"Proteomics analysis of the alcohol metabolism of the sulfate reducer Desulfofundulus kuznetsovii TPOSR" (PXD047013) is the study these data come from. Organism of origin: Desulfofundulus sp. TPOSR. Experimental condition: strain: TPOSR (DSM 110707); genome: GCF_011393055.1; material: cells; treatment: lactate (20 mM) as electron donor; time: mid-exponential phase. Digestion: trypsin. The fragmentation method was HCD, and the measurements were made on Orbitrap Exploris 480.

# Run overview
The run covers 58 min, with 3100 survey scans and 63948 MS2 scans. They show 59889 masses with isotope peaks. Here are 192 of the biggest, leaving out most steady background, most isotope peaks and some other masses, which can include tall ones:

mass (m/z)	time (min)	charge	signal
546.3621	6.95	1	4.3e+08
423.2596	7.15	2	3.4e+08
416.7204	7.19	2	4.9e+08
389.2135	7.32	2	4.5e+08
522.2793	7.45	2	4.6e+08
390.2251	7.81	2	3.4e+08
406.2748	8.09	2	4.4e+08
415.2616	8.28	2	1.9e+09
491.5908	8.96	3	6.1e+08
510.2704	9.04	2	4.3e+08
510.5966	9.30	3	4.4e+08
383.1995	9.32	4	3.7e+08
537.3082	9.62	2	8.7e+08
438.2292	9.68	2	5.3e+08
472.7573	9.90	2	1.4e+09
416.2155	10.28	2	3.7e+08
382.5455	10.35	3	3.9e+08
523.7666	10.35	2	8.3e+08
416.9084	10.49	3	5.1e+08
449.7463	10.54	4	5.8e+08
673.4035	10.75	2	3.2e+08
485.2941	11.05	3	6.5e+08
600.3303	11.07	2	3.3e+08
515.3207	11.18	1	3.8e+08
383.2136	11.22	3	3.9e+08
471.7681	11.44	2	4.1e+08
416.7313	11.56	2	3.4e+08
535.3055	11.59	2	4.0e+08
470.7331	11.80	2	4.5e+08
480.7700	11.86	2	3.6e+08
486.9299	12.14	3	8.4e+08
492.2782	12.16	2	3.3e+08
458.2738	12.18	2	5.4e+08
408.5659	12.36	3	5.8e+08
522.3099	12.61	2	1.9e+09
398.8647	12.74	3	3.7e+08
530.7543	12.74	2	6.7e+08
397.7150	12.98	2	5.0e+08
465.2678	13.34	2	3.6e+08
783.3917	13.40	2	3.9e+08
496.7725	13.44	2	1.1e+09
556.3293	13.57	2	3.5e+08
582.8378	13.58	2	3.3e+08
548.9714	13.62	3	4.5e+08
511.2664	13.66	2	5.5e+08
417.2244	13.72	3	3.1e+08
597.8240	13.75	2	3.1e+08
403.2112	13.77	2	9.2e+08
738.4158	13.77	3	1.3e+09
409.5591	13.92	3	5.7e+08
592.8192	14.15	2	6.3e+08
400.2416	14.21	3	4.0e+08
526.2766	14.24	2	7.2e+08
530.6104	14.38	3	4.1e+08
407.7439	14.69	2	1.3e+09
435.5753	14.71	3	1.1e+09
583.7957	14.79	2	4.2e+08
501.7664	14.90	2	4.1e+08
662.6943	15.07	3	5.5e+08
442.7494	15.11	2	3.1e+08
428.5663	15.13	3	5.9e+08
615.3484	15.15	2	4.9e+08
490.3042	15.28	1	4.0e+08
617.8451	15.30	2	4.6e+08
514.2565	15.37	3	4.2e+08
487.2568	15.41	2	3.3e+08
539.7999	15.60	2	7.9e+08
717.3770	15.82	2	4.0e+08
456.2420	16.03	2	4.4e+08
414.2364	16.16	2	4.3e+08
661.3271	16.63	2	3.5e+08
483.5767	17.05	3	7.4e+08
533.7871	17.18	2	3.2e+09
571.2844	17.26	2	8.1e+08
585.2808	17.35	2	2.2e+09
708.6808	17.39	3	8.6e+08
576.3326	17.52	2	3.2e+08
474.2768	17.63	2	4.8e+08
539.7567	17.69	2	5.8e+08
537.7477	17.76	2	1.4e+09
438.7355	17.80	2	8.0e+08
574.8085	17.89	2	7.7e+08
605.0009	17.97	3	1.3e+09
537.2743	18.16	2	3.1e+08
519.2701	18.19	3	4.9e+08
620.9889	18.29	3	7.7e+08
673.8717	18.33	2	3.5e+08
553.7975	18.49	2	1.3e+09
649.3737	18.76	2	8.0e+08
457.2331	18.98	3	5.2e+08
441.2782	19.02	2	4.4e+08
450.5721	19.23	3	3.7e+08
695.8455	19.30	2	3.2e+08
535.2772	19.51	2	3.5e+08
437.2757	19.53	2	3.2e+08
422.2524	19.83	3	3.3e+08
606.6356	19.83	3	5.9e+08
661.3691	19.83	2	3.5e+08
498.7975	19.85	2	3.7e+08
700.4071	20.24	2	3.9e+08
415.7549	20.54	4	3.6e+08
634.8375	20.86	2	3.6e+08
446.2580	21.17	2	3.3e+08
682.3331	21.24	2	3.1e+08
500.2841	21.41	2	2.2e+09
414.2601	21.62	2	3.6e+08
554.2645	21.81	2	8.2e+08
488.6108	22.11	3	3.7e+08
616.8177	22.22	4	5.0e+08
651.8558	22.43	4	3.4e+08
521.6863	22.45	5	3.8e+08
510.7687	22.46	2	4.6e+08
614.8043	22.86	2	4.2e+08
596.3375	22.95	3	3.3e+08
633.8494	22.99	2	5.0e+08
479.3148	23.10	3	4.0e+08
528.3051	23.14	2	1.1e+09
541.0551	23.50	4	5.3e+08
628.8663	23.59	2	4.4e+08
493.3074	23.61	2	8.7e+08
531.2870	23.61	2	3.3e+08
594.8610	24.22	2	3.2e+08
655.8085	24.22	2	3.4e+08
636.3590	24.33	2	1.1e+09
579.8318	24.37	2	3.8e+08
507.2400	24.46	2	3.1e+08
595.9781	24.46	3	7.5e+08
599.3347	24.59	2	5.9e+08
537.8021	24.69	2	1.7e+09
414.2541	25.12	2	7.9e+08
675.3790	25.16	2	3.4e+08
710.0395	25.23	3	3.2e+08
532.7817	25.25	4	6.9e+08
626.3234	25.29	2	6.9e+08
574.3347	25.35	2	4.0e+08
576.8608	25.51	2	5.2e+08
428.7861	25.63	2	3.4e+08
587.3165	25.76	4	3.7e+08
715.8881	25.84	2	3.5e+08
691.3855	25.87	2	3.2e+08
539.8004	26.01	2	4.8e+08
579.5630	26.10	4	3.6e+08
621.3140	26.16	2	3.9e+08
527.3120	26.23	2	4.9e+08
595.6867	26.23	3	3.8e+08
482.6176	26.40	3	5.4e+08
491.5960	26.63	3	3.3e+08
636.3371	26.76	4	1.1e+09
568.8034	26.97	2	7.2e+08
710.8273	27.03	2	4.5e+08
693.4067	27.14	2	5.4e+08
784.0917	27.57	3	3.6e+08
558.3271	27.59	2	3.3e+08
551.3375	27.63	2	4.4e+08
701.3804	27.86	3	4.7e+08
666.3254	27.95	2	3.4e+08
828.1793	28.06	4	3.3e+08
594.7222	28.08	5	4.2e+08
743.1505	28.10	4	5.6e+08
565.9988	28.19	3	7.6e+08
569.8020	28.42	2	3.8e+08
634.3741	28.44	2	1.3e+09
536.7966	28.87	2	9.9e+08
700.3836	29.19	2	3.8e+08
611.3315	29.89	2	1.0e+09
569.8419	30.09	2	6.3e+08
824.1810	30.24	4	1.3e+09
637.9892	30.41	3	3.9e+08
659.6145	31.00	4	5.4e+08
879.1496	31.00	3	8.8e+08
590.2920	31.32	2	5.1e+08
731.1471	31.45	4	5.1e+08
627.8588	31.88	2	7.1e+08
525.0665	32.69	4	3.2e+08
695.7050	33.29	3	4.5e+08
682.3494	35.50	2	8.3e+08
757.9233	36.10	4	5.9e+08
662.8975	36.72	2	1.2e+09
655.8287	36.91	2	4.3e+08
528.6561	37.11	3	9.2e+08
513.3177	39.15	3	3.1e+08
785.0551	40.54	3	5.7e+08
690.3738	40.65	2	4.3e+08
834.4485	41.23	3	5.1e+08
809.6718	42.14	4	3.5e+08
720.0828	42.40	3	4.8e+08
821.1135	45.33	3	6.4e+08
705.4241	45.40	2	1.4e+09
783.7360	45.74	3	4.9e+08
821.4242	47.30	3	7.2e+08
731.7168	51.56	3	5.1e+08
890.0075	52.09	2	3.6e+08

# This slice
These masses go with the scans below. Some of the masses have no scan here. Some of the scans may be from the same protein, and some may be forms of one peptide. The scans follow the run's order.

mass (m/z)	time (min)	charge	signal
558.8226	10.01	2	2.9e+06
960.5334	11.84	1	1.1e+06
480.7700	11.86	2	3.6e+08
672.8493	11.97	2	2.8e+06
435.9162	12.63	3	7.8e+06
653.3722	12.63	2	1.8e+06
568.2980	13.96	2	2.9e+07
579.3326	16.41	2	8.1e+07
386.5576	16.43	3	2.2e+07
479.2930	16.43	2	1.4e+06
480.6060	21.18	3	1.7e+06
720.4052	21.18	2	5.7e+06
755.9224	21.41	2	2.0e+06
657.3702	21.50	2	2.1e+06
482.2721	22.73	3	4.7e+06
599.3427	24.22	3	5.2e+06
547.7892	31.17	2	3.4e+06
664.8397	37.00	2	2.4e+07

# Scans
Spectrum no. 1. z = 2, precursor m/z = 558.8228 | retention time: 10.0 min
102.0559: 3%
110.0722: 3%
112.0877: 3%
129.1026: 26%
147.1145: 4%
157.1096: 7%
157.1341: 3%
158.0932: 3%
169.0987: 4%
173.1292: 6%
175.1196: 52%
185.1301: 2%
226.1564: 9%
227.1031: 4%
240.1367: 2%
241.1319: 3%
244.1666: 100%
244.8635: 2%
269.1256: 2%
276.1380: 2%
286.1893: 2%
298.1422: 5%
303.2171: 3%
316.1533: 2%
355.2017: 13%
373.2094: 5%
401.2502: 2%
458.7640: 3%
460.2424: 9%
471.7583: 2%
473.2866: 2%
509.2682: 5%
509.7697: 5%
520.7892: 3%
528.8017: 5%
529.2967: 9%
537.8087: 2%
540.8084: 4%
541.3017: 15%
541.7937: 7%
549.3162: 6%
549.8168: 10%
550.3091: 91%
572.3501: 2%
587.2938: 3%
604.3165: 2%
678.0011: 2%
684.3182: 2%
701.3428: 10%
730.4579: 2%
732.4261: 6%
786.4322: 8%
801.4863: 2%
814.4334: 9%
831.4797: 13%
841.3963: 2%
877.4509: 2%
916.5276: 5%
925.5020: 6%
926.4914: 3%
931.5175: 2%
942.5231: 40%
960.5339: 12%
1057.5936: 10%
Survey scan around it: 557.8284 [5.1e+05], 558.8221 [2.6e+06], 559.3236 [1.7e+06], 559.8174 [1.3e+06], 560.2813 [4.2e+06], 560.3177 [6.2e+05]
Candidate: REVAMNIKR
Certainty: 0.99
Runners-up: none in contention
Protein: Small ribosomal subunit protein uS13 (rpsM, A0A1M6GA40, Desulfofundulus thermosubterraneus)
Fragment annotation:
102.06 → imm. E
112.09 → imm. R-NH3
157.11 → y1-H2O
158.09 → y1-NH3
175.12 → y1
269.13 → b2-NH3
286.19 → y2-NH3
303.22 → y2
471.76 → b8++
549.82 → p-H2O++
550.31 → p-NH3++
587.29 → b5
684.32 → b6-NH3
701.34 → b6
732.43 → y6
786.43 → a7
814.43 → b7
831.48 → y7
925.50 → b8-NH3
942.52 → b8
960.53 → y8

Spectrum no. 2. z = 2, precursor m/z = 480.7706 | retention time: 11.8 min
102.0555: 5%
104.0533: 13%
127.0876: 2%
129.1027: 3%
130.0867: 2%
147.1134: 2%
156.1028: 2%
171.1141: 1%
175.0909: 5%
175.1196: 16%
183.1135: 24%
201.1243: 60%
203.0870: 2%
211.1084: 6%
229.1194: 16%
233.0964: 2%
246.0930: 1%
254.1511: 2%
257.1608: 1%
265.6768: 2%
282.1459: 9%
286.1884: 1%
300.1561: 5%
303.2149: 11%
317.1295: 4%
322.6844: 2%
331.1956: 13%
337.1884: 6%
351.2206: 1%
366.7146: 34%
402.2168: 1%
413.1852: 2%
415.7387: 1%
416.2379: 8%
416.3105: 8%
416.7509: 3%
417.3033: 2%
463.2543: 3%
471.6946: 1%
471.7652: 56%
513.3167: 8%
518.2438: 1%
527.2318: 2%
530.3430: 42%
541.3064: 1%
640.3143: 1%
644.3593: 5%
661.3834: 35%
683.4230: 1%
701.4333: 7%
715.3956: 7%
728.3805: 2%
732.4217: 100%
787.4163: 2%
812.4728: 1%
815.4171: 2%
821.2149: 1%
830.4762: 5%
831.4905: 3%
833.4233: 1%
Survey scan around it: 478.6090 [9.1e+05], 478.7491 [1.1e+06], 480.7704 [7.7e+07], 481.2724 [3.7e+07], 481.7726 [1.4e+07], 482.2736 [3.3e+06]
Relative to scan 1, this peptide measures about 156.10 Da lighter. The peaks in common include that scan's y1, y2, y6 and y7.
Candidate: EVAMNIKR
Certainty: 0.99
Runners-up: none in contention
Protein: Small ribosomal subunit protein uS13 (rpsM, A0A1M6GA40, Desulfofundulus thermosubterraneus)
Fragment annotation:
102.06 → a1
104.05 → imm. M
171.11 → VA internal
175.09 → AM-CO internal
175.12 → y1
201.12 → a2
203.09 → AM internal
211.11 → b2-H2O
229.12 → b2
246.09 → MN internal
257.16 → y4-NH3++
265.68 → y4++
282.15 → b3-H2O
286.19 → y2-NH3
300.16 → b3
303.21 → y2
317.13 → AMN internal
322.68 → y5-NH3++
331.20 → y5++
366.71 → y6++
413.19 → b4-H2O
471.77 → p-H2O++
513.32 → y4-NH3
527.23 → b5-H2O
530.34 → y4
640.31 → b6-H2O
644.36 → y5-NH3
661.38 → y5
715.40 → y6-NH3
732.42 → y6
831.49 → y7

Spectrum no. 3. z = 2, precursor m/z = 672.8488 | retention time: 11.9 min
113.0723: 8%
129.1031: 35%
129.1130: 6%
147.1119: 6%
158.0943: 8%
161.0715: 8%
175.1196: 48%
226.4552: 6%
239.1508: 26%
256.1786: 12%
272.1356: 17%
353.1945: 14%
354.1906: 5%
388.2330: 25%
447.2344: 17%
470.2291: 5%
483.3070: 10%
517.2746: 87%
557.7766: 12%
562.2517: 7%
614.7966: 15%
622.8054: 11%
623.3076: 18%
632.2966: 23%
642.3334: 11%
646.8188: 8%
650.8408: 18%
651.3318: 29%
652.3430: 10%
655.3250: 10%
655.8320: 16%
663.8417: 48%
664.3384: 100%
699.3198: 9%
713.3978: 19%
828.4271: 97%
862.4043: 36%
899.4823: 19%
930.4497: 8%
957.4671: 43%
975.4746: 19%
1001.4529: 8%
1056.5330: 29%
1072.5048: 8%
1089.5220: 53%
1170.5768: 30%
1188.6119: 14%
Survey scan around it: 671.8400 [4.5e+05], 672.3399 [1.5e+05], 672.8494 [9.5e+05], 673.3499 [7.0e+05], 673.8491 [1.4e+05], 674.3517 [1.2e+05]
Candidate: VRNLTEDEVNR
Certainty: 0.99
Runners-up: none in contention
Protein: Small ribosomal subunit protein uS13 (rpsM, A0A1M6GA40, Desulfofundulus thermosubterraneus)
Fragment annotation:
129.11 → imm. R
158.09 → y1-NH3
175.12 → y1
239.15 → b2-NH3
256.18 → b2
272.14 → y2-NH3
353.19 → b3-NH3
388.23 → y3
470.23 → b8-H2O++
483.31 → b4
517.27 → y4
614.80 → y10-NH3++
623.31 → y10++
632.30 → y5
663.84 → p-H2O++
664.34 → p-NH3++
713.40 → b6
828.43 → b7
862.40 → y7
957.47 → b8
975.47 → y8
1056.53 → b9
1072.50 → y9-NH3
1089.52 → y9
1170.58 → b10

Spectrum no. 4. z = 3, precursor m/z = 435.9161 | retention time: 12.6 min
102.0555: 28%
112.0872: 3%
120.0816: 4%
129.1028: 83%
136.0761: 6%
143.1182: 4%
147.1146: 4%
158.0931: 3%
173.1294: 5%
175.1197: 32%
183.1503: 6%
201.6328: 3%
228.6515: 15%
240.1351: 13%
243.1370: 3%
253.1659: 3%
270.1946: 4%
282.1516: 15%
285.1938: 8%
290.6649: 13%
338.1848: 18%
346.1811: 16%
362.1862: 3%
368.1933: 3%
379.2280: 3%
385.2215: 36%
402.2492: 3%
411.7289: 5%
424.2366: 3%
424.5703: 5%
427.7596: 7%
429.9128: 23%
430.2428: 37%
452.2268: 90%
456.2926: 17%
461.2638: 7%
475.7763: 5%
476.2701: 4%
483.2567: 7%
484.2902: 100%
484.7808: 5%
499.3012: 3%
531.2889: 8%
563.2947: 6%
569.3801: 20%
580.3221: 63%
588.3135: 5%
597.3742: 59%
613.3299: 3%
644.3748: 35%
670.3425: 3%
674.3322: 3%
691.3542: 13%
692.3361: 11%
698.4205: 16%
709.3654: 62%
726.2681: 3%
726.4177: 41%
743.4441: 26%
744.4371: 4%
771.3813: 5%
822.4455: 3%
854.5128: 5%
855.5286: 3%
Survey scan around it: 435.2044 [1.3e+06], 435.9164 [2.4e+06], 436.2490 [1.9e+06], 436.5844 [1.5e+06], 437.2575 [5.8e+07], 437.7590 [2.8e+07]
Candidate: LRDVIEKNYR
Certainty: 0.99
Runners-up: none in contention
Protein: Small ribosomal subunit protein uS13 (rpsM, A0A1M6GA40, Desulfofundulus thermosubterraneus)
Fragment annotation:
102.06 → imm. E
112.09 → imm. R-NH3
136.08 → imm. Y
158.09 → y1-NH3
175.12 → y1
243.14 → IE internal
253.17 → b2-NH3
270.19 → b2
282.15 → y4-NH3++
290.66 → y4++
338.18 → y2
346.18 → y5-H2O++
368.19 → b3-NH3
385.22 → b3
411.73 → y6++
427.76 → b7++
429.91 → p-H2O+++
430.24 → p-NH3+++
452.23 → y3
456.29 → a4
461.26 → y7++
475.78 → b8-H2O++
476.27 → b8-NH3++
484.29 → b4
484.78 → b8++
563.29 → y4-NH3
569.38 → a5
580.32 → y4
588.31 → y9-NH3++
597.37 → b5
691.35 → y5-H2O
692.34 → y5-NH3
698.42 → a6
709.37 → y5
726.42 → b6
822.45 → y6
854.51 → b7

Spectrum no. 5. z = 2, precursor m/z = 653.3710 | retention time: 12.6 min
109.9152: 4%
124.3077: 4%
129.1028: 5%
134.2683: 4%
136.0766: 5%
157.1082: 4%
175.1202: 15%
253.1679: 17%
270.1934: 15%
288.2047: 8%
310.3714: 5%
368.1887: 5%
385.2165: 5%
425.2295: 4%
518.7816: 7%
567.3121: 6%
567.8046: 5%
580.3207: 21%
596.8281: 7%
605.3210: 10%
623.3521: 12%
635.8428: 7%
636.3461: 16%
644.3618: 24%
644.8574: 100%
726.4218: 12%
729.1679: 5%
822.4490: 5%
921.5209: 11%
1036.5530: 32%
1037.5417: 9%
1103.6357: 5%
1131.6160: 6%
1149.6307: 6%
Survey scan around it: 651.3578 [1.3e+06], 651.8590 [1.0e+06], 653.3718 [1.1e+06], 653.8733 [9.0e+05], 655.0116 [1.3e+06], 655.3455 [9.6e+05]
The same neutral mass as scan 4, in a different charge state and at about the same time. The peaks in common include that scan's b2, b3, b6, y1, y4 and y6.
Candidate: LRDVIEKNYR
Certainty: 0.99
Runners-up: none in contention
Protein: Small ribosomal subunit protein uS13 (rpsM, A0A1M6GA40, Desulfofundulus thermosubterraneus)
Fragment annotation:
136.08 → imm. Y
157.11 → y1-H2O
175.12 → y1
253.17 → b2-NH3
270.19 → b2
368.19 → b3-NH3
385.22 → b3
518.78 → y8++
580.32 → y4
596.83 → y9++
644.36 → p-H2O++
644.86 → p-NH3++
726.42 → b6
822.45 → y6
921.52 → y7
1036.55 → y8
1131.62 → b9

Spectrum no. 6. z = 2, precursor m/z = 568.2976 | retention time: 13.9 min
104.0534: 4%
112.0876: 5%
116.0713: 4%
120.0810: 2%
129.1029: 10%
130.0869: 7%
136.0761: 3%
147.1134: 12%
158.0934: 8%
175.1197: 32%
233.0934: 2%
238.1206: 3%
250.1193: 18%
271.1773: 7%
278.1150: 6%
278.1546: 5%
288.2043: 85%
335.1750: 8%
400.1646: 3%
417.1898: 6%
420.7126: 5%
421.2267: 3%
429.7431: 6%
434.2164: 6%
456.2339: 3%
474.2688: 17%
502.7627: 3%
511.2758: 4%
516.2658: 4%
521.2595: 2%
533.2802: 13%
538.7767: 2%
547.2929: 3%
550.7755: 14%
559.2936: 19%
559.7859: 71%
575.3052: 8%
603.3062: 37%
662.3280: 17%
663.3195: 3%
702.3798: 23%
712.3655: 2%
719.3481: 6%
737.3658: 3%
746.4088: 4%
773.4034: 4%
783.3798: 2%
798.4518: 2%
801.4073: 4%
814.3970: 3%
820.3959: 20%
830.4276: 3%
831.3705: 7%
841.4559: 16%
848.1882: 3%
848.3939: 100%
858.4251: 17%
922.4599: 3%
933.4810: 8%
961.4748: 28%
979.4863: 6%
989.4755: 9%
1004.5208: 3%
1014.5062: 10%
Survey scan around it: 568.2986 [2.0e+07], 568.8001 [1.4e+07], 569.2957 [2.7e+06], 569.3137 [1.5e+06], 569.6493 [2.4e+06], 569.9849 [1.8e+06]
Candidate: not identified

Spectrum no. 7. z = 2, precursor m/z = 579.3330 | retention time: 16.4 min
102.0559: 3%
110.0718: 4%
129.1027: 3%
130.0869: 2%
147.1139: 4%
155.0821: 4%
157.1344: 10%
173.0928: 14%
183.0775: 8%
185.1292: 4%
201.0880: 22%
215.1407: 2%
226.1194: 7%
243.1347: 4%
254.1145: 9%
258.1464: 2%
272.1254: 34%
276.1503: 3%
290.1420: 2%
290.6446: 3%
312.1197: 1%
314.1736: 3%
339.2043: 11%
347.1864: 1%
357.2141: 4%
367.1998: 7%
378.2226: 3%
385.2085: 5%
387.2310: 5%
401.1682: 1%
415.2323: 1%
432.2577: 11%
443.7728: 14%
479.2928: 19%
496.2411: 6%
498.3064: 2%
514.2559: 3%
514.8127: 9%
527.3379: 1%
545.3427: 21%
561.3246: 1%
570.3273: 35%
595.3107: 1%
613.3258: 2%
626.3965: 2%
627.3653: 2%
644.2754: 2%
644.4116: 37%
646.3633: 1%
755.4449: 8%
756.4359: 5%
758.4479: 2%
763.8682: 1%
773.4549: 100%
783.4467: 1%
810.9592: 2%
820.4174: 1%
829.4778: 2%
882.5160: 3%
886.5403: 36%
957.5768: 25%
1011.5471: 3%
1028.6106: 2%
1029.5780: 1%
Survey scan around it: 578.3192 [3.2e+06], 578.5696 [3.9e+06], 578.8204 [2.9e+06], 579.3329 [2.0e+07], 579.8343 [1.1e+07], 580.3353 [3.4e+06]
Candidate: EAAIEVIREK
Certainty: 0.99
Runners-up: none in contention
Protein: Fructose-bisphosphate aldolase, class II (SAMN02745219_02846, A0A1M6KCB1, Desulfofundulus thermosubterraneus)
Fragment annotation:
102.06 → a1
129.10 → y1-H2O
130.09 → y1-NH3
147.11 → y1
157.13 → AI-CO internal
173.09 → a2
183.08 → b2-H2O
185.13 → AI internal
201.09 → b2
215.14 → IE-CO internal
243.13 → IE internal
254.11 → b3-H2O
258.15 → y2-H2O
272.13 → b3
314.17 → AIE internal
357.21 → a4
367.20 → b4-H2O
378.22 → y6-H2O++
385.21 → b4
387.23 → y6++
415.23 → y3-NH3
432.26 → y3
443.77 → y7++
479.29 → y8++
496.24 → b5-H2O
498.31 → EVIR internal
514.26 → b5
514.81 → y9++
527.34 → y4-H2O
545.34 → y4
570.33 → p-H2O++
595.31 → b6-H2O
613.33 → b6
626.40 → y5-H2O
644.41 → y5
755.44 → y6-H2O
756.44 → y6-NH3
773.45 → y6
882.52 → b8
886.54 → y7
957.58 → y8
1011.55 → b9
1028.61 → y9

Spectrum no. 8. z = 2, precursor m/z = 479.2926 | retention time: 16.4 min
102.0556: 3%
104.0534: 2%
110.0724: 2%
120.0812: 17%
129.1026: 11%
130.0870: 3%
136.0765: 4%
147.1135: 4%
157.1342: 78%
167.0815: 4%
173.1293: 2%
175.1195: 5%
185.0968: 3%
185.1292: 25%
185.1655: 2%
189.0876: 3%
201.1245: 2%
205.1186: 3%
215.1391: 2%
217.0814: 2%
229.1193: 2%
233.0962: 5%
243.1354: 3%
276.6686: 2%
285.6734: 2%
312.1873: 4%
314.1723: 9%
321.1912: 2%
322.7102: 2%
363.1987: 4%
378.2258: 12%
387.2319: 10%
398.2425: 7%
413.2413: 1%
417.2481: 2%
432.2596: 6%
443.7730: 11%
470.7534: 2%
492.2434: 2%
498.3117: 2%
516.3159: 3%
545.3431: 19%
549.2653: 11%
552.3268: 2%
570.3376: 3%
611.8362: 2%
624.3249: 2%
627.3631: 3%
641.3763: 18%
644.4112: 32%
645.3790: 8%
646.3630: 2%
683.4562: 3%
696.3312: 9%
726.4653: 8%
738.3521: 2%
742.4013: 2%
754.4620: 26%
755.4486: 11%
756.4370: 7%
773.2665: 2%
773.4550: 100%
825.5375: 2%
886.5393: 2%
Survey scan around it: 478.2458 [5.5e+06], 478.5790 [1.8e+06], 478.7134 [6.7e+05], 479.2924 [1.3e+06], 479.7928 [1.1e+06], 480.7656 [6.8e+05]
Against scan 7, this peptide measures about 200.08 Da lighter. The two peak together, so the shorter may have broken off the longer in the ion source. Shared peaks include scan 7's y1, y3, y4, y5, y6, y6++, y7 and y7++. Shifted by that mass: scan 7's b4 to 185.13 (b2 here), b5 to 314.17 (b3 here), b6 to 413.24 (b4 here).
Candidate: AIEVIREK
Certainty: 0.99
Runners-up: none in contention
Protein: Fructose-bisphosphate aldolase, class II (SAMN02745219_02846, A0A1M6KCB1, Desulfofundulus thermosubterraneus)
Fragment annotation:
102.06 → imm. E
129.10 → y1-H2O
130.09 → y1-NH3
147.11 → y1
157.13 → a2
185.13 → b2
201.12 → EV-CO internal
215.14 → IE-CO internal
229.12 → EV internal
243.14 → IE internal
314.17 → b3
322.71 → y5++
378.23 → y6-H2O++
387.23 → y6++
413.24 → b4
432.26 → y3
443.77 → y7++
545.34 → y4
644.41 → y5
755.45 → y6-H2O
773.46 → y6
886.54 → y7

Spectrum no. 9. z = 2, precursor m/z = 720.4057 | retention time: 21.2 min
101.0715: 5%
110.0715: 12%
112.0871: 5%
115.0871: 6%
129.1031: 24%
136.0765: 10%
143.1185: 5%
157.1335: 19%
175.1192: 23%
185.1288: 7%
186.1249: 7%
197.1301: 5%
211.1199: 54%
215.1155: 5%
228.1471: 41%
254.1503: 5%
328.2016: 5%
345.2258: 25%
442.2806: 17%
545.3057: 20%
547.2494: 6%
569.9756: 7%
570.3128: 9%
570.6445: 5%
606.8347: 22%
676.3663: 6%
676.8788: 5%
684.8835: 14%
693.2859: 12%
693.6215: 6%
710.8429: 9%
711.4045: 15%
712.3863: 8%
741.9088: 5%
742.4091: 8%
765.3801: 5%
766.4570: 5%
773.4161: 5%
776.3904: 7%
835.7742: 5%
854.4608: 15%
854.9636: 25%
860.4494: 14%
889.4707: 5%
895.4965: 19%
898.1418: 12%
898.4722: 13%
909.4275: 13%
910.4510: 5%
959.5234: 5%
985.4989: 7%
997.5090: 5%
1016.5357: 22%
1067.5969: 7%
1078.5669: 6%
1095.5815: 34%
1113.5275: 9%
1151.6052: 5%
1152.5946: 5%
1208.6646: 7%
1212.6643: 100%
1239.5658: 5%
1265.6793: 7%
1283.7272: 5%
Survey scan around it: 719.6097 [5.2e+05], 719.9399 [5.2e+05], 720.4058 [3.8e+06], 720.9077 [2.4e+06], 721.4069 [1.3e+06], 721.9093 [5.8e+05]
Candidate: ARPVGVSVEAELGR
Certainty: 0.99
Runners-up: none in contention
Protein: Fructose-bisphosphate aldolase, class II (SAMN02745219_02846, A0A1M6KCB1, Desulfofundulus thermosubterraneus)
Fragment annotation:
112.09 → imm. R-NH3
175.12 → y1
197.13 → PV internal
211.12 → b2-NH3
215.12 → y2-NH3
228.15 → b2
254.15 → PVG internal
328.20 → y3-NH3
345.23 → y3
545.31 → y5
606.83 → y12++
676.37 → y13-NH3++
684.88 → y13++
711.40 → p-H2O++
766.46 → b8
773.42 → y7
860.45 → y8
895.50 → b9
959.52 → y9
1016.54 → y10
1078.57 → b11-NH3
1095.58 → b11
1208.66 → b12
1212.66 → y12
1265.68 → b13

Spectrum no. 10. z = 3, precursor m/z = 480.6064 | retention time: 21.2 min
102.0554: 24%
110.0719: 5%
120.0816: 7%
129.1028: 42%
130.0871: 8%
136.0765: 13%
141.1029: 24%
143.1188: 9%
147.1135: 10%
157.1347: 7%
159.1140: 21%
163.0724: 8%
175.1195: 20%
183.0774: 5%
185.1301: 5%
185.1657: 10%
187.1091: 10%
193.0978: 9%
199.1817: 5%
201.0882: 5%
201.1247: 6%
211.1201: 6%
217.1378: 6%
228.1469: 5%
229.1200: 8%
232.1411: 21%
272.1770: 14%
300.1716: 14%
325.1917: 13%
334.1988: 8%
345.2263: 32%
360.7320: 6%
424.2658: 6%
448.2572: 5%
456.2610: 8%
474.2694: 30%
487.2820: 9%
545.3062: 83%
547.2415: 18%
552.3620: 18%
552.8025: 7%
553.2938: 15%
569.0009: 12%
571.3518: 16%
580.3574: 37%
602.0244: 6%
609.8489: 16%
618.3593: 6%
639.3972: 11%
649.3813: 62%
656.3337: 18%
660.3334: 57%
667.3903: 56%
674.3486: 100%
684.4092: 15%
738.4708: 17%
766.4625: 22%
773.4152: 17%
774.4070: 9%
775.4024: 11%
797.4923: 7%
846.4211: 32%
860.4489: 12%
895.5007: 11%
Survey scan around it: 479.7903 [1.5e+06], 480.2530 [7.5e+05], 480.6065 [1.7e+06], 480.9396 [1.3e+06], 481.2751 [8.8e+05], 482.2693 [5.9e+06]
The same neutral mass as scan 9, at another charge and at about the same time. Recurring here: that scan's b2, b8, b9, y1, y3, y5, y7 and y8.
Candidate: ARPVGVSVEAELGR
Certainty: 0.99
Runners-up: none in contention
Protein: Fructose-bisphosphate aldolase, class II (SAMN02745219_02846, A0A1M6KCB1, Desulfofundulus thermosubterraneus)
Fragment annotation:
102.06 → imm. E
159.11 → VS-CO internal
175.12 → y1
183.08 → EA-H2O internal
187.11 → VS internal
201.09 → EA internal
201.12 → VE-CO internal
211.12 → b2-NH3
228.15 → b2
229.12 → VE internal
232.14 → y2
325.19 → b7-H2O++
334.20 → b7++
345.23 → y3
424.27 → b4
448.26 → b9++
456.26 → y4-H2O
474.27 → y4
545.31 → y5
552.36 → a6
580.36 → b6
639.40 → a7
649.38 → b7-H2O
656.33 → y6-H2O
667.39 → b7
674.35 → y6
766.46 → b8
773.42 → y7
860.45 → y8
895.50 → b9

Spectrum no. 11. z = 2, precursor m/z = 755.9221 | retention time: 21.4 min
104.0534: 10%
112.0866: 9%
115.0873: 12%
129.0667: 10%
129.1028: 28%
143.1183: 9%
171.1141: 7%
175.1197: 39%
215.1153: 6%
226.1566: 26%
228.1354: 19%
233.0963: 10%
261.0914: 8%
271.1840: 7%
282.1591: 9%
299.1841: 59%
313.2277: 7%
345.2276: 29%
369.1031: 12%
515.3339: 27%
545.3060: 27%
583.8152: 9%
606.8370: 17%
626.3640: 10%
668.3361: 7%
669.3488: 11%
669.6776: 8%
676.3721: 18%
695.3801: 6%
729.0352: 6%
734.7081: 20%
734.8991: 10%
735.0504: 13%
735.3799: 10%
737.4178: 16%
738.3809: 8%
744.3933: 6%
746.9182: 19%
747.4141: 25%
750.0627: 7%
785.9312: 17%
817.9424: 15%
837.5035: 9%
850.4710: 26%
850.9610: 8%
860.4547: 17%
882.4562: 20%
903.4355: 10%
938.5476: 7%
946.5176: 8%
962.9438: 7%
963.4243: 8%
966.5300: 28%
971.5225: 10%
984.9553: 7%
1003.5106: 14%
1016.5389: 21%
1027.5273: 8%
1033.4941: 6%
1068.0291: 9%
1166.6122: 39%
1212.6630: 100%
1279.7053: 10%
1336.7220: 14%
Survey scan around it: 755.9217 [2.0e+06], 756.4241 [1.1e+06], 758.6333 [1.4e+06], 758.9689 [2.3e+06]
Compared with scan 10, this peptide measures about 71.03 Da heavier. Recurring here: scan 10's y1, y3, y5 and y8. Moved by the same mass: scan 10's b2 to 299.18 (b3 here), b8 to 837.50 (b9 here), b9 to 966.53 (b10 here).
Candidate: AARPVGVSVEAELGR
Certainty: 0.99
Runners-up: none in contention
Protein: Fructose-bisphosphate aldolase, class II (SAMN02745219_02846, A0A1M6KCB1, Desulfofundulus thermosubterraneus)
Fragment annotation:
112.09 → imm. R-NH3
115.09 → a2
143.12 → LG-CO internal
171.11 → LG internal
175.12 → y1
215.12 → y2-NH3
271.18 → a3
282.16 → b3-NH3
299.18 → b3
345.23 → y3
545.31 → y5
583.82 → b12++
606.84 → y12++
676.37 → y13-NH3++
746.92 → p-H2O++
747.41 → p-NH3++
837.50 → b9
860.45 → y8
938.55 → a10
966.53 → b10
1016.54 → y10
1166.61 → b12
1212.66 → y12
1279.71 → b13
1336.72 → b14

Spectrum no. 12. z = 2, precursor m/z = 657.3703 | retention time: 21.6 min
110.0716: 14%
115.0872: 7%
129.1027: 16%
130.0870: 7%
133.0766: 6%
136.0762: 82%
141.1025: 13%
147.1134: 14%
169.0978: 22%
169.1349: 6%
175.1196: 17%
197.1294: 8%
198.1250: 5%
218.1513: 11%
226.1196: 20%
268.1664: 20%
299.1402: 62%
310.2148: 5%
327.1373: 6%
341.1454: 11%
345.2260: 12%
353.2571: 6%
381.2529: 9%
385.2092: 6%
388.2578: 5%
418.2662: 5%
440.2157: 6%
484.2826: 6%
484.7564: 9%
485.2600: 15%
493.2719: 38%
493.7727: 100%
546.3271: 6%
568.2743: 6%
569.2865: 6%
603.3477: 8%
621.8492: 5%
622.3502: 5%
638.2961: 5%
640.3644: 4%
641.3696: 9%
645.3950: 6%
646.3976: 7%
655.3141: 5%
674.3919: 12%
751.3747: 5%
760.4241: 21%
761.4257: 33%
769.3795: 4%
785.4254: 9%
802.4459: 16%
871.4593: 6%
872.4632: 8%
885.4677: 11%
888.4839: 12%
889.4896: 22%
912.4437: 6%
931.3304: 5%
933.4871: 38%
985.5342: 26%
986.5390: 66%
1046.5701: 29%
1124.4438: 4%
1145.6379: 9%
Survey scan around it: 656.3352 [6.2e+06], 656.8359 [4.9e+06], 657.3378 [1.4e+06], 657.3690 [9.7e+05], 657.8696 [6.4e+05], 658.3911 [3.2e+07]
Candidate: APVIMQASQGAIK
Certainty: 0.99
Runners-up: none in contention
Protein: Fructose-bisphosphate aldolase, class II (SAMN02745219_02846, A0A1M6KCB1, Desulfofundulus thermosubterraneus)
Fragment annotation:
129.10 → y1-H2O
130.09 → y1-NH3
141.10 → a2
147.11 → y1
169.10 → b2
268.17 → b3
310.21 → PVI internal
353.26 → a4
381.25 → b4
388.26 → y4
603.35 → y6
621.85 → y12++
622.35 → y12++ isotope
674.39 → y7
785.43 → y8-NH3
802.45 → y8
933.49 → y9
1046.57 → y10
1145.64 → y11
Probable co-eluting peptide: YYPQDVQSIAK (2+, m/z 656.33): y2 218.15, b2 327.14, y4 418.27, y5 546.33, y6 645.40, y7 760.42, y8 888.48, y9 985.53

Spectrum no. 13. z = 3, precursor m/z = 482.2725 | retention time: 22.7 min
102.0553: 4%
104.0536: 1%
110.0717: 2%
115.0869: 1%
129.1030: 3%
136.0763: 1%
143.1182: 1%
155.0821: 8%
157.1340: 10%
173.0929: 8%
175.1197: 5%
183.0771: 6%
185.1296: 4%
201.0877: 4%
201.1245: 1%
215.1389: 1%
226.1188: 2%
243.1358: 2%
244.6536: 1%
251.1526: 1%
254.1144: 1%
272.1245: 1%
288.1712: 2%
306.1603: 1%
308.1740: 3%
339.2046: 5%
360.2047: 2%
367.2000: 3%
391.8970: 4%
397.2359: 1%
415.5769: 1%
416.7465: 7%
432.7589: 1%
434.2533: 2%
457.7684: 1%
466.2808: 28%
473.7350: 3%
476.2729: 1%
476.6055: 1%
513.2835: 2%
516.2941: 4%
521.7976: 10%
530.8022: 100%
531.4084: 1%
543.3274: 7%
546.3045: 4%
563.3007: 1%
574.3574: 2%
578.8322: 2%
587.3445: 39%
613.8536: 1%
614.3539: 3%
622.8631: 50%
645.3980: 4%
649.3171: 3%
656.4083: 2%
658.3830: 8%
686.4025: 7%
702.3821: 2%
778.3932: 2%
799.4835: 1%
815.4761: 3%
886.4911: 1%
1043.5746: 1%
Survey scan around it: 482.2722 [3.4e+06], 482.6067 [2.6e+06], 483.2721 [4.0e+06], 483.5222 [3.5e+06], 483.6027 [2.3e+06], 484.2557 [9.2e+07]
Against scan 7, the neutral mass is about 287.14 Da heavier. The peaks in common include that scan's b2 and b3. Moved by the same mass, divided by the ion's charge: scan 7's y1 to 434.25 (y3 here), y6++ to 530.80 (y8++ here), y7++ to 587.34 (y9++ here), y8++ to 622.86 (y10++ here), y9++ to 658.38 (y11++ here).
Candidate: EAAIEVIREKMR
Certainty: 0.99
Runners-up: none in contention
Protein: Fructose-bisphosphate aldolase, class II (SAMN02745219_02846, A0A1M6KCB1, Desulfofundulus thermosubterraneus)
Fragment annotation:
102.06 → a1
104.05 → imm. M
157.13 → AI-CO internal
173.09 → a2
175.12 → y1
183.08 → b2-H2O
185.13 → AI internal
201.09 → b2
215.14 → IE-CO internal
243.14 → IE internal
254.11 → b3-H2O
272.12 → b3
306.16 → y2
360.20 → y5++
367.20 → b4-H2O
391.90 → y9+++
415.58 → y10+++
416.75 → y6++
434.25 → y3
457.77 → y7-NH3++
466.28 → y7++
476.27 → p-H2O+++
476.61 → p-H2O+++ isotope
521.80 → y8-H2O++
530.80 → y8++
563.30 → y4
578.83 → y9-NH3++
587.34 → y9++
613.85 → y10-H2O++
614.35 → y10-NH3++
622.86 → y10++
658.38 → y11++
1043.57 → y8-NH3

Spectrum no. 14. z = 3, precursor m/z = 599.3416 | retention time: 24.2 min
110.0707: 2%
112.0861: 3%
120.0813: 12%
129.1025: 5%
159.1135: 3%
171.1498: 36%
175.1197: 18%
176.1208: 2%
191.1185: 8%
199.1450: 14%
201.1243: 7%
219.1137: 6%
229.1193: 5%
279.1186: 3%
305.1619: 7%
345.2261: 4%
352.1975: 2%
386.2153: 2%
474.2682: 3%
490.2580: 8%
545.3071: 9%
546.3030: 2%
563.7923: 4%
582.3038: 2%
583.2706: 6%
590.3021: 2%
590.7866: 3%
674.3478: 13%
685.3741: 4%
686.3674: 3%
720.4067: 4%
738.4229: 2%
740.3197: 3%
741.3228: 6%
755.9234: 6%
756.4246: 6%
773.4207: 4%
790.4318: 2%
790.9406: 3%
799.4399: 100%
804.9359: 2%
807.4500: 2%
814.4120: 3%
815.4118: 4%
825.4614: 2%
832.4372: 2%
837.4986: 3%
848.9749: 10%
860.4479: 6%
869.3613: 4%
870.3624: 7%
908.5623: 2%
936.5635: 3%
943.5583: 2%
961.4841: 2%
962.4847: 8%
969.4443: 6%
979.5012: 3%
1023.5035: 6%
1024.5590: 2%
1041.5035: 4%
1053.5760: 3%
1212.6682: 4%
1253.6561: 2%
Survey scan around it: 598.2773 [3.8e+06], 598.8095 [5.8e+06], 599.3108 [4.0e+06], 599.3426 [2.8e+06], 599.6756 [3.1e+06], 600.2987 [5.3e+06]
Relative to scan 11, the neutral mass is about 285.17 Da heavier. Shared peaks include scan 11's y1, y3, y5, y8 and y12.
Candidate: VVSAARPVGVSVEAELGR
Certainty: 0.99
Runners-up: none in contention
Protein: Fructose-bisphosphate aldolase, class II (SAMN02745219_02846, A0A1M6KCB1, Desulfofundulus thermosubterraneus)
Fragment annotation:
112.09 → imm. R-NH3
171.15 → a2
175.12 → y1
176.12 → y1 isotope
199.15 → b2
201.12 → VE-CO internal
229.12 → VE internal
345.23 → y3
386.22 → SAAR internal
474.27 → y4
545.31 → y5
674.35 → y6
720.41 → y14++
755.92 → y15++
756.42 → y15++ isotope
773.42 → y7
790.43 → y16-H2O++
790.94 → y16-H2O++ isotope
799.44 → y16++
837.50 → b9
848.97 → y17++
860.45 → y8
936.56 → b10
1212.67 → y12

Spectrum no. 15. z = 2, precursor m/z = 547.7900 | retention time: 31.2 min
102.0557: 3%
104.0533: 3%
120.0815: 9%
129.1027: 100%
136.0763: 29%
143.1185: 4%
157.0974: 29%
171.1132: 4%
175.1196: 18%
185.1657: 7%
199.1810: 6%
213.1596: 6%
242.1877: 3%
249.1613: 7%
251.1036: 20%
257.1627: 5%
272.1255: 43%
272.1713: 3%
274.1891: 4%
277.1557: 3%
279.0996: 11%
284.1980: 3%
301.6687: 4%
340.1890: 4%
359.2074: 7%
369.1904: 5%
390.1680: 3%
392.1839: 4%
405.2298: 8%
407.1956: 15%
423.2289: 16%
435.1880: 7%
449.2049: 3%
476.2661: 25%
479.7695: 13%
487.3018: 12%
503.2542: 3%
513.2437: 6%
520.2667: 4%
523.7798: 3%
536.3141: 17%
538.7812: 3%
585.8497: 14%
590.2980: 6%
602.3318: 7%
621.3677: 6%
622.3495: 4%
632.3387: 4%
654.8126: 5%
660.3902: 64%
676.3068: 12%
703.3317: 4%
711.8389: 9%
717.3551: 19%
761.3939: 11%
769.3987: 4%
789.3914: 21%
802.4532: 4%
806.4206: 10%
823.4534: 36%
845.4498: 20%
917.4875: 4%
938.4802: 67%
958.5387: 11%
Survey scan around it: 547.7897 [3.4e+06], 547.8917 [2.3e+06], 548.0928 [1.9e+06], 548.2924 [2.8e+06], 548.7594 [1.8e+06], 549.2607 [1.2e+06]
Candidate: GVDYIAAMVR
Certainty: 0.99
Runners-up: none in contention
Protein: Fructose-bisphosphate aldolase, class II (SAMN02745219_02846, A0A1M6KCB1, Desulfofundulus thermosubterraneus)
Fragment annotation:
104.05 → imm. M
129.10 → a2
136.08 → imm. Y
157.10 → b2
175.12 → y1
249.16 → YI-CO internal
251.10 → DY-CO internal
257.16 → y2-NH3
272.13 → b3
274.19 → y2
277.16 → YI internal
279.10 → DY internal
392.18 → DYI internal
405.23 → y3
407.20 → a4
435.19 → b4
476.27 → y4
538.78 → p-H2O++
660.39 → y6
806.42 → y7-NH3
823.45 → y7
938.48 → y8

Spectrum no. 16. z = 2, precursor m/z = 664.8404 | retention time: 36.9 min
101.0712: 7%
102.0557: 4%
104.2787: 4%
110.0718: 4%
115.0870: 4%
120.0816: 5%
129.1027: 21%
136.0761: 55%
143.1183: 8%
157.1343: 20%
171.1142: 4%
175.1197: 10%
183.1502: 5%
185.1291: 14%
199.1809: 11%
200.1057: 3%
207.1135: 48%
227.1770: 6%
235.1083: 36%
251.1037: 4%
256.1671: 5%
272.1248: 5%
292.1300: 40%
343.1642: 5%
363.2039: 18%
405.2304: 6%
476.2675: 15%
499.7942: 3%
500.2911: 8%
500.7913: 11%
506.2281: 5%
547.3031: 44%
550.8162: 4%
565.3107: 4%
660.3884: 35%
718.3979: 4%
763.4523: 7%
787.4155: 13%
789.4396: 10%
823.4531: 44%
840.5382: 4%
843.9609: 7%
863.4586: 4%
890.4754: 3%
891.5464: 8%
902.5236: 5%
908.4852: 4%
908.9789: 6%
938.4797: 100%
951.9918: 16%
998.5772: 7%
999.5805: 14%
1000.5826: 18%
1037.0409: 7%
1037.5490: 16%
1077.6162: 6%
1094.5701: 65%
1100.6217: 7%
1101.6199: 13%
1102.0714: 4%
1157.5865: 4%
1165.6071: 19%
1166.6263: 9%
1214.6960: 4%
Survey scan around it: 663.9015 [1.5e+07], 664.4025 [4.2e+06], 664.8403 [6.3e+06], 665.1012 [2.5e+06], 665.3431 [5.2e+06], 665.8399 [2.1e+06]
Relative to scan 15, the neutral mass is about 234.10 Da heavier. The peaks in common include that scan's y1, y3, y4, y6, y7 and y8. Shifted by that mass: that scan's b3 to 506.23 (b5 here).
Candidate: YAGVDYIAAMVR
Certainty: 0.99
Runners-up: none in contention
Protein: Fructose-bisphosphate aldolase, class II (SAMN02745219_02846, A0A1M6KCB1, Desulfofundulus thermosubterraneus)
Fragment annotation:
136.08 → imm. Y
175.12 → y1
207.11 → a2
235.11 → b2
272.12 → GVD internal
292.13 → b3
343.16 → AGVD internal
405.23 → y3
476.27 → y4
506.23 → b5
547.30 → y5
660.39 → y6
823.45 → y7
938.48 → y8
1037.55 → y9
1094.57 → y10
1165.61 → y11
Probable co-eluting peptide: ALAAQEGISELTEEHWKVVNYLR (4+, m/z 664.85): b2 185.13, b3 256.17, y4 565.31, y6 763.45, y7 891.55

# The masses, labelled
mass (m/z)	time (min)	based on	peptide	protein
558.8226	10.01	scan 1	REVAMNIKR	rpsM
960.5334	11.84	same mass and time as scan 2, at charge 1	EVAMNIKR	rpsM
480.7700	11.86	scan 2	EVAMNIKR	rpsM
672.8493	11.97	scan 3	VRNLTEDEVNR	rpsM
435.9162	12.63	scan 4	LRDVIEKNYR	rpsM
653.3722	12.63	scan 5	LRDVIEKNYR	rpsM
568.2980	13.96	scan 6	no label	-
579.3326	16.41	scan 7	EAAIEVIREK	Fructose-bisphosphate aldolase, class II (A0A1M6KCB1)
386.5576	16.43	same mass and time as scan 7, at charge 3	EAAIEVIREK	Fructose-bisphosphate aldolase, class II (A0A1M6KCB1)
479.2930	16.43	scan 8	AIEVIREK	Fructose-bisphosphate aldolase, class II (A0A1M6KCB1)
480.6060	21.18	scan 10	ARPVGVSVEAELGR	Fructose-bisphosphate aldolase, class II (A0A1M6KCB1)
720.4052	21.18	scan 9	ARPVGVSVEAELGR	Fructose-bisphosphate aldolase, class II (A0A1M6KCB1)
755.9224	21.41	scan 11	AARPVGVSVEAELGR	Fructose-bisphosphate aldolase, class II (A0A1M6KCB1)
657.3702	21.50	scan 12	APVIMQASQGAIK	Fructose-bisphosphate aldolase, class II (A0A1M6KCB1)
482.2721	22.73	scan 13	EAAIEVIREKMR	Fructose-bisphosphate aldolase, class II (A0A1M6KCB1)
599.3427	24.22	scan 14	VVSAARPVGVSVEAELGR	Fructose-bisphosphate aldolase, class II (A0A1M6KCB1)
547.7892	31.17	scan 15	GVDYIAAMVR	Fructose-bisphosphate aldolase, class II (A0A1M6KCB1)
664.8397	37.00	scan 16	YAGVDYIAAMVR	Fructose-bisphosphate aldolase, class II (A0A1M6KCB1)

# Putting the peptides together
- Scans 1, 2, 3, 4 and 5: 4 peptides of Small ribosomal subunit protein uS13 (rpsM, A0A1M6GA40, Desulfofundulus thermosubterraneus). These scans cover residues 45-65 and 72-80 of its 123 residues.
- Scans 7, 8, 9, 10, 11, 12, 13, 14, 15 and 16: 9 peptides of Fructose-bisphosphate aldolase, class II (SAMN02745219_02846, A0A1M6KCB1, Desulfofundulus thermosubterraneus). These scans cover residues 43-67, 120-137 and 265-276 of its 286 residues.